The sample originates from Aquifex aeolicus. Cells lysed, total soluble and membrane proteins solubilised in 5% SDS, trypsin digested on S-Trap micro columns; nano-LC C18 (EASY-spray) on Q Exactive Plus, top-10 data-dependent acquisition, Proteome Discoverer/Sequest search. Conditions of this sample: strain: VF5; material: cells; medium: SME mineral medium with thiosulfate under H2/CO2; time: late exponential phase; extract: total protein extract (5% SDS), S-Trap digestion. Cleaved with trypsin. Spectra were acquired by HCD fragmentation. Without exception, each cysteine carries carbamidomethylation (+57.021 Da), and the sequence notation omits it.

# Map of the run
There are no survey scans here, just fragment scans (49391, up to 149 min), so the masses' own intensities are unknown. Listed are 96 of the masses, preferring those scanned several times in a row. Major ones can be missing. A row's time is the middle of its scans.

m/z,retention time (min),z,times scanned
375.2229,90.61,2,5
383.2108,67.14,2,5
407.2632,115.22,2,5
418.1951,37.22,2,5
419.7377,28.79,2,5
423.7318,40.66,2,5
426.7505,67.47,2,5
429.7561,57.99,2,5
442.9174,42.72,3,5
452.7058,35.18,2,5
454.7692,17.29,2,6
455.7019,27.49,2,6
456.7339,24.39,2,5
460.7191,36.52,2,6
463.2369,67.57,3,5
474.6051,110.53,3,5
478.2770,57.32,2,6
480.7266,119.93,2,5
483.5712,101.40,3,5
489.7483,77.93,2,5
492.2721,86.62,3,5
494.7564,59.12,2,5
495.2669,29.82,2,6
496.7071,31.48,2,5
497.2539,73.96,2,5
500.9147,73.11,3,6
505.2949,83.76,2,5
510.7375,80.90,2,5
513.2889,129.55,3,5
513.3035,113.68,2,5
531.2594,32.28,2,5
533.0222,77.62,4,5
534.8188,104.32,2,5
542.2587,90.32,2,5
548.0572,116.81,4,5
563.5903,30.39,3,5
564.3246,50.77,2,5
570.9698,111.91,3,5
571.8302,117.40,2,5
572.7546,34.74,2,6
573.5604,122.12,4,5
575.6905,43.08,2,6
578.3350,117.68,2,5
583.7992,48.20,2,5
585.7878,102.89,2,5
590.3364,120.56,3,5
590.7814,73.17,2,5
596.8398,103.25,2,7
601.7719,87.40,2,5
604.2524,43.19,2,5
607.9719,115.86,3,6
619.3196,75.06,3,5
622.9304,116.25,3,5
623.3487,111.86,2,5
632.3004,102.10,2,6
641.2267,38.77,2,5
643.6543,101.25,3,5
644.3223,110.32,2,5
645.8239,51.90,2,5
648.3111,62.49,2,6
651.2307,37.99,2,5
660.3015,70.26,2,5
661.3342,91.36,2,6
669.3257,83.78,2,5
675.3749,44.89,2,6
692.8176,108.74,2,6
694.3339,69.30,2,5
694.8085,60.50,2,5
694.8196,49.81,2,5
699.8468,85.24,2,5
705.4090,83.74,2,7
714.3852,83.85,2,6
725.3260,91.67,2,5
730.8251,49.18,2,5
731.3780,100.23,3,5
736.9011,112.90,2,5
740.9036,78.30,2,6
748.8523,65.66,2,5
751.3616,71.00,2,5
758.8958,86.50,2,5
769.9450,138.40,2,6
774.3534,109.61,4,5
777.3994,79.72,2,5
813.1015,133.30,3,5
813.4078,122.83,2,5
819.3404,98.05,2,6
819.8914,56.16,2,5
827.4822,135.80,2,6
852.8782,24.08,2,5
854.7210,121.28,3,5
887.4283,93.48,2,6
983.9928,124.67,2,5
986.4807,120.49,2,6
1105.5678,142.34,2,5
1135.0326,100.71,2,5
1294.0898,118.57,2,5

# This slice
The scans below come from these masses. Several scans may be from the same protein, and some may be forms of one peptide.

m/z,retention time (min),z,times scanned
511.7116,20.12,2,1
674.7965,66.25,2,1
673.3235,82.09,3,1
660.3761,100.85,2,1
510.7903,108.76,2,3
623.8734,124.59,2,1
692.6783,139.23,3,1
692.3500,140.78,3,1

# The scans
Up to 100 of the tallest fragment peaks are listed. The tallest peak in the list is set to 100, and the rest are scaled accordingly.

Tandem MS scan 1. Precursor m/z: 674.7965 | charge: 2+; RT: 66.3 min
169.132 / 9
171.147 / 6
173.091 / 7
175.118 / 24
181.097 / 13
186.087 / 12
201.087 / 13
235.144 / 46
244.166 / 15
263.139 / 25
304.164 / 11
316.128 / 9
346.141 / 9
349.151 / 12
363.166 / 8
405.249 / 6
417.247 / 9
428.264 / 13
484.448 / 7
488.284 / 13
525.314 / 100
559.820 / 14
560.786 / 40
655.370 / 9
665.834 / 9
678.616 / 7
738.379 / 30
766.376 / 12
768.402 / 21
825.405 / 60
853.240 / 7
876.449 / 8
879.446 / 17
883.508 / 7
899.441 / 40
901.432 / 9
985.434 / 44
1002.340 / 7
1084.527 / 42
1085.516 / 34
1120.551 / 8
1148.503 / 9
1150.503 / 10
Annotated peaks: y1 175.118, y2 304.164, y3 417.247, y4 488.284, y6 738.379, y7 825.405, y8 985.434, y9 1148.503, b2 201.087, b3-H2O 346.141, a2 173.091
Putative peptide: EAYCSSYAIER
Confidence in the match: firm

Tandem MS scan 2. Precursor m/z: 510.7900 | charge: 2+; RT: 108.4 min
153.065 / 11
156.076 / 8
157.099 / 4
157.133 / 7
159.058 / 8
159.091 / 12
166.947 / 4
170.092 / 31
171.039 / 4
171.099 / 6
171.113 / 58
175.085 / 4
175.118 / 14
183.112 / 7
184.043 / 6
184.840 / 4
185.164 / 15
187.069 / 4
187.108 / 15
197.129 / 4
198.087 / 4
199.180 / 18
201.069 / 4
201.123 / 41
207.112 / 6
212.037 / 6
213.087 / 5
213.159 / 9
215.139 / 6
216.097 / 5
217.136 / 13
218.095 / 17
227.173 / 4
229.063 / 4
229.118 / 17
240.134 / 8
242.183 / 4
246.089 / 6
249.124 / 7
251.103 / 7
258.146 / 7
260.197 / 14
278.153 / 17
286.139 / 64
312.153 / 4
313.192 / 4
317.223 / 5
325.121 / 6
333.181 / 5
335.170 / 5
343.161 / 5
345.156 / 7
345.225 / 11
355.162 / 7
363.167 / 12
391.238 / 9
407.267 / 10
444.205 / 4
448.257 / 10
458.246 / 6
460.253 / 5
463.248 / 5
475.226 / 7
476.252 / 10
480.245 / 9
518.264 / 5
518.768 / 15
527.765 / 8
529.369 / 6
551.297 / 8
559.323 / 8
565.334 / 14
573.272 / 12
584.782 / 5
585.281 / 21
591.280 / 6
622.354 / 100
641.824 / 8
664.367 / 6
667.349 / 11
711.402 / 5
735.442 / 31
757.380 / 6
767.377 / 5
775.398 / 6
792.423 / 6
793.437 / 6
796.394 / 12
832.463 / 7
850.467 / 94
Annotated peaks: y2 260.197, y3 407.267, y5 565.334, y6 622.354, y7 735.442, y8 850.467, b2 171.113, b3 286.139, y8-H2O 832.463, a3 258.146, internal GGT-H2O 198.087, internal GGT 216.097, internal DIGG 343.161, internal GGTF 363.167
Putative peptide: GIDIGGTFIK
Confidence in the match: firm

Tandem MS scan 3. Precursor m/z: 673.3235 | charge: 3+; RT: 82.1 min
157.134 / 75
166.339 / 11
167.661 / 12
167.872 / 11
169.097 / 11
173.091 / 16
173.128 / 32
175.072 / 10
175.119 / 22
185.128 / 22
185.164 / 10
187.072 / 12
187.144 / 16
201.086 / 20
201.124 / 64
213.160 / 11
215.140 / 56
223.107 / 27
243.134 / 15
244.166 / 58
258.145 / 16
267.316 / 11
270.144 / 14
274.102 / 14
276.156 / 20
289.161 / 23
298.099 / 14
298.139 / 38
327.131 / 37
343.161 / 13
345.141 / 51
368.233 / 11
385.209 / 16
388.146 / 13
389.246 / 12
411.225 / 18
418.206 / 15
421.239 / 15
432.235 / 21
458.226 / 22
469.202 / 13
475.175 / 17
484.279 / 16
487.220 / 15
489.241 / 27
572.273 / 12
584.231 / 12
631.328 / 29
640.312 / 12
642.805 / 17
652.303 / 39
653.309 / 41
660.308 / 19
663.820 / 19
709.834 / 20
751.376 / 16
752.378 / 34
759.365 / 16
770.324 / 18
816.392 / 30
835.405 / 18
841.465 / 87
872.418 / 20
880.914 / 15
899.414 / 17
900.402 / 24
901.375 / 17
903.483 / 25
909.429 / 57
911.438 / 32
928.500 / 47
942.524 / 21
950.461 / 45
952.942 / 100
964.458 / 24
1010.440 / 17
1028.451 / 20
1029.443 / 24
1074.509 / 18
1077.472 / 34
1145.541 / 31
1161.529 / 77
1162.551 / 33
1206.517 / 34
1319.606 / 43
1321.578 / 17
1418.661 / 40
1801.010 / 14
Annotated peaks: y2 276.156, y8 1077.472, y9 1206.517, y10 1319.606, y10++ 660.308, y11 1418.661, y11++ 709.834, y12++ 759.365, y13++ 816.392, y14++ 880.914, y15++ 909.429, y16++ 952.942, b2 201.124, b3 258.145, a2 173.128, internal SGE 274.102, internal ENV 343.161, internal SGEN 388.146
Putative peptide: ISGENVVLEEEEEREEK
Confidence in the match: firm
Further peaks fit a co-eluting peptide: DSIEM[Oxidation]VYAENR, charge 2, m/z 671.80; its peaks: y1 175.119, y2 289.161, y3 418.206, y4 489.241, y5 652.303, y6 751.376

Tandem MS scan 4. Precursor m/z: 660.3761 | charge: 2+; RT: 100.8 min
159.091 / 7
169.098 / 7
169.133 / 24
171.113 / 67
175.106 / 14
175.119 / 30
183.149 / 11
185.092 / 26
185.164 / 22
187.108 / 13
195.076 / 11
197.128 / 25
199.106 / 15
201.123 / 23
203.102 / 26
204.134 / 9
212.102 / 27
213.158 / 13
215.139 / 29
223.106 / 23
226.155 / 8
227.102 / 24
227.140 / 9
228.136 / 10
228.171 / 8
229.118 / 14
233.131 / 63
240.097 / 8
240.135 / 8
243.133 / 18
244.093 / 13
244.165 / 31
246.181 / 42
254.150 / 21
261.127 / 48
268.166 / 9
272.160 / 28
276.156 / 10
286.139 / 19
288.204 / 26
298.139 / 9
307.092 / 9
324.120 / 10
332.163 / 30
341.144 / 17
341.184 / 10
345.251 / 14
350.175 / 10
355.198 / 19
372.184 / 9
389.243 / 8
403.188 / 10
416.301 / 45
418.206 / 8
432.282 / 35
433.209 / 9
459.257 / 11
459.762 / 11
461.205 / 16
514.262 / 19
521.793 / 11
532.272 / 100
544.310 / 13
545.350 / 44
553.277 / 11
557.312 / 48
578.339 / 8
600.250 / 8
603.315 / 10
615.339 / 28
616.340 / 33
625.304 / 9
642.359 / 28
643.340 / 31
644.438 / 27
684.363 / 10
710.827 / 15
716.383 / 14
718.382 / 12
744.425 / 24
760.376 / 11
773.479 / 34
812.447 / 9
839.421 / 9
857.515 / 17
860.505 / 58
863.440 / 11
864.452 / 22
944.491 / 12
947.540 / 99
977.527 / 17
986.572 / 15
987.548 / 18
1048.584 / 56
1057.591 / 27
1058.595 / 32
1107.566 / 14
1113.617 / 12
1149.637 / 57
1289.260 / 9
Annotated peaks: y2 246.181, y3 345.251, y4 432.282, y6 644.438, y7 773.479, y8 860.505, y9 947.540, y10 1048.584, y11 1149.637, b2 171.113, b3 272.160, y2-H2O 228.171, b3-H2O 254.150, b4-H2O 355.198, a3 244.165
Putative peptide: GITTSSEVLSVVK
Confidence in the match: firm

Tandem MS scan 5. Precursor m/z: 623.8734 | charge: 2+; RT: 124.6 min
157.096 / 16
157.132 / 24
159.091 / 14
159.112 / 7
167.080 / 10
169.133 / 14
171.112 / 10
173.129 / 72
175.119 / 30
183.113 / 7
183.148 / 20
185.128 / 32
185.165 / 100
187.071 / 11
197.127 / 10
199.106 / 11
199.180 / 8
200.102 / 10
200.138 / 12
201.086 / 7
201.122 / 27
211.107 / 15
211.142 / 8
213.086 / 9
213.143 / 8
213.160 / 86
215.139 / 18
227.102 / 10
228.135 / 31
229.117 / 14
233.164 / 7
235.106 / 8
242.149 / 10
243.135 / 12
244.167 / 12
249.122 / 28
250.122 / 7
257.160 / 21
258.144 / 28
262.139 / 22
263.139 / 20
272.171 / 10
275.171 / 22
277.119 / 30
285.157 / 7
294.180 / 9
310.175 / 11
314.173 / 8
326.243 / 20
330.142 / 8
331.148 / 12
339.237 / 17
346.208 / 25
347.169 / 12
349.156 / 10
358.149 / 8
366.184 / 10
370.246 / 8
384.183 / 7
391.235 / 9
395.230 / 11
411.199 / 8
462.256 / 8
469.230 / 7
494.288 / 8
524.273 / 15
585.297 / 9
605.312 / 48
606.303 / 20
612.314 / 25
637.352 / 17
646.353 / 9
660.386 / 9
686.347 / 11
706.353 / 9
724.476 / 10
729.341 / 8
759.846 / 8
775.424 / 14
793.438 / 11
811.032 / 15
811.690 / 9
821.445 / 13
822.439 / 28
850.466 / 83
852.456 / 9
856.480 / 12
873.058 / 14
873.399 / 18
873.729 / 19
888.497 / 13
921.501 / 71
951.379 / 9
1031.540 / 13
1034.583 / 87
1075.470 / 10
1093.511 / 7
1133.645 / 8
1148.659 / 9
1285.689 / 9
Annotated peaks: y2 294.180, y3 395.230, y4 524.273, y5 637.352, y7 793.438, y8 850.466, y9 921.501, y10 1034.583, y11 1133.645, b2 213.160, b3 326.243, y7-H2O 775.424, a2 185.165, internal LAG 242.149, internal AGGV 285.157
Putative peptide: IVLAGGVIETFK
Confidence in the match: firm

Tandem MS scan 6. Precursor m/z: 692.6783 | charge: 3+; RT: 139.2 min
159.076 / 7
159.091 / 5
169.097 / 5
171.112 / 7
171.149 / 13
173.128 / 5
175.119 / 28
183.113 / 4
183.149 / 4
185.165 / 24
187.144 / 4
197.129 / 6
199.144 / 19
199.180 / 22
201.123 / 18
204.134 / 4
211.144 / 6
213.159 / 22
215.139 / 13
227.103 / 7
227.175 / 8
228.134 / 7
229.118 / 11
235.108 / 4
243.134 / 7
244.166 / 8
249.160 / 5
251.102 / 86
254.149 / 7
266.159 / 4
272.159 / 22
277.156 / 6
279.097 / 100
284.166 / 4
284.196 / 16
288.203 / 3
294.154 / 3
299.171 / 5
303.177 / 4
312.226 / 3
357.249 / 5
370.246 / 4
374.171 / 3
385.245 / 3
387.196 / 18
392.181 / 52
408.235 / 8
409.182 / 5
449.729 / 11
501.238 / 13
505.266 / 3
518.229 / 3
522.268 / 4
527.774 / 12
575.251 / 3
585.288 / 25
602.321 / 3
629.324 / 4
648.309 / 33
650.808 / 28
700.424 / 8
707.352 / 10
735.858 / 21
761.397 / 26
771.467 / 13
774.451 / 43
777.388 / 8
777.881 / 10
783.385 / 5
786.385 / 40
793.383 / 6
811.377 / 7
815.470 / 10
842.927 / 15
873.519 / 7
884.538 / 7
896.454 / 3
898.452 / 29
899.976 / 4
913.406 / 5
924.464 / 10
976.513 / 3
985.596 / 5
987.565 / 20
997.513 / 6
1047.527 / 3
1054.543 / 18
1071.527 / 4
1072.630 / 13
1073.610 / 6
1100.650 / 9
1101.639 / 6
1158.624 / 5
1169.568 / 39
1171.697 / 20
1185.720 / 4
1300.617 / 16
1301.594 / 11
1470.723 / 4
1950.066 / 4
Annotated peaks: y1 175.119, y3 387.196, y4 501.238, y5 648.309, y6 761.397, y7 898.452, y7++ 449.729, y8 997.513, y9 1054.543, y9++ 527.774, y10 1169.568, y10++ 585.288, y11 1300.617, y11++ 650.808, y12++ 707.352, y13 1470.723, y13++ 735.858, y14++ 786.385, y15++ 842.927, b2 279.097, b3 392.181, b4 505.266, b3-H2O 374.171, a2 251.102, internal TG 159.076, internal GL 171.112, internal IT-CO 187.144, internal IT-H2O 197.129, internal LI-CO 199.180, internal IT 215.139, internal LI 227.175, internal YL-CO 249.160, internal ITG-H2O 254.149, internal ITG 272.159, internal YL 277.156, internal GVH 294.154, internal LITG 385.245, internal N[Deamidated]GVH 409.182
Putative peptide: DYLITGLMN[Deamidated]GVHIFNPDR
Confidence in the match: firm

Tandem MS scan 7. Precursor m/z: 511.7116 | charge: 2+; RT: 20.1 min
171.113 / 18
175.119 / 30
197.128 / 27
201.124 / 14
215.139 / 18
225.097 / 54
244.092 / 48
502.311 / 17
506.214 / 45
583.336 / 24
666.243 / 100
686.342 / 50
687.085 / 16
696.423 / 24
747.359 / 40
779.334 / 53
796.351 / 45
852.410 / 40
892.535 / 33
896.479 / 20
Annotated peaks: y1 175.119, y4 506.214, y5 666.243, y6 779.334, b3 244.092
Putative peptide: GGELCNCGR
Confidence in the match: firm

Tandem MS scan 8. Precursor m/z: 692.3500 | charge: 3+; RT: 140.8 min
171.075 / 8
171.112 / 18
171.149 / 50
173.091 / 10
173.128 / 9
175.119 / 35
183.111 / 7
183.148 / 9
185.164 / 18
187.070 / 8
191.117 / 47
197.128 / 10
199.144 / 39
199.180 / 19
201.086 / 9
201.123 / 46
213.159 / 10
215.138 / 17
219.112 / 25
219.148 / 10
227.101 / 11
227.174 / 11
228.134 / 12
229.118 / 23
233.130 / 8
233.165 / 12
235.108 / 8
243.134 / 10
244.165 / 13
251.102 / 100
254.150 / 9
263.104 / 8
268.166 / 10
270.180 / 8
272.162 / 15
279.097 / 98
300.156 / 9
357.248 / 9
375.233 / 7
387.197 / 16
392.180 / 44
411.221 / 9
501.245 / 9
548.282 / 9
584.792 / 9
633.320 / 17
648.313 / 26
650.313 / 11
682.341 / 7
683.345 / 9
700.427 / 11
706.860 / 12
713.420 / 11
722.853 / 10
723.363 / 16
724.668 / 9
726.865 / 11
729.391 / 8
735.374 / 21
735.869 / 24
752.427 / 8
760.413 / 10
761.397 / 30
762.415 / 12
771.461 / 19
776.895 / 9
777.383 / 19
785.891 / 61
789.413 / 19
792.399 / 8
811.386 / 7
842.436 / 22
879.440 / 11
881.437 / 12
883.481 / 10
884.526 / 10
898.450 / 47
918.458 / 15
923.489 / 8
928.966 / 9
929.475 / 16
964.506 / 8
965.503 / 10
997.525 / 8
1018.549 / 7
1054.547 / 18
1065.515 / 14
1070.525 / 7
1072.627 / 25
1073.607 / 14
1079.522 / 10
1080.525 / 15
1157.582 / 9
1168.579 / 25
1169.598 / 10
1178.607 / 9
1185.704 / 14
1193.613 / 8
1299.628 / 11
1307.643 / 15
Against scan 6, the neutral mass is about 0.98 Da lighter. The peaks in common include that scan's y1, y3, y4, y5, y6, y7, y8 and y9. Shifted by that mass, divided by the ion's charge: that scan's y10 to 1168.579, y10++ to 584.792, y11 to 1299.628, y11++ to 650.313, y12++ to 706.860.
Annotated peaks: y1 175.119, y3 387.197, y4 501.245, y5 648.313, y6 761.397, y7 898.450, y8 997.525, y9 1054.547, y10 1168.579, y10++ 584.792, y11 1299.628, y11++ 650.313, y12++ 706.860, y13++ 735.374, y14++ 785.891, y15++ 842.436, b2 279.097, b3 392.180, y7-NH3 881.437, y13-NH3++ 726.865, y14-H2O++ 776.895, y14-NH3++ 777.383, a2 251.102, internal ITG-H2O 254.150, internal ITG 272.162
Putative peptide: DYLITGLMNGVHIFNPDR
Confidence in the match: firm

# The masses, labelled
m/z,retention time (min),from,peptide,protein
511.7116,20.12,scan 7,GGELCNCGR,xylR
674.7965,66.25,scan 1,EAYCSSYAIER,xylR
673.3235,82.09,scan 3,ISGENVVLEEEEEREEK,gspE
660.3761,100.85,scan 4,GITTSSEVLSVVK,gspE
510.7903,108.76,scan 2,GIDIGGTFIK,xylR
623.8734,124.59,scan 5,IVLAGGVIETFK,xylR
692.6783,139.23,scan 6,DYLITGLMN[Deamidated]GVHIFNPDR,xylR
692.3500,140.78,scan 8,DYLITGLMNGVHIFNPDR,xylR

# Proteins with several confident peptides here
- Scans 1, 2, 5, 6, 7 and 8: 5 peptides of Transcriptional regulator (NagC/XylR family) (xylR, O67468). These scans cover residues 4-13, 153-161, 166-176 and 211-240 of its 286 residues.
- Scans 3 and 4: 2 peptides of General secretion pathway protein E (gspE, O67452). These scans cover residues 62-78 and 457-469 of its 469 residues.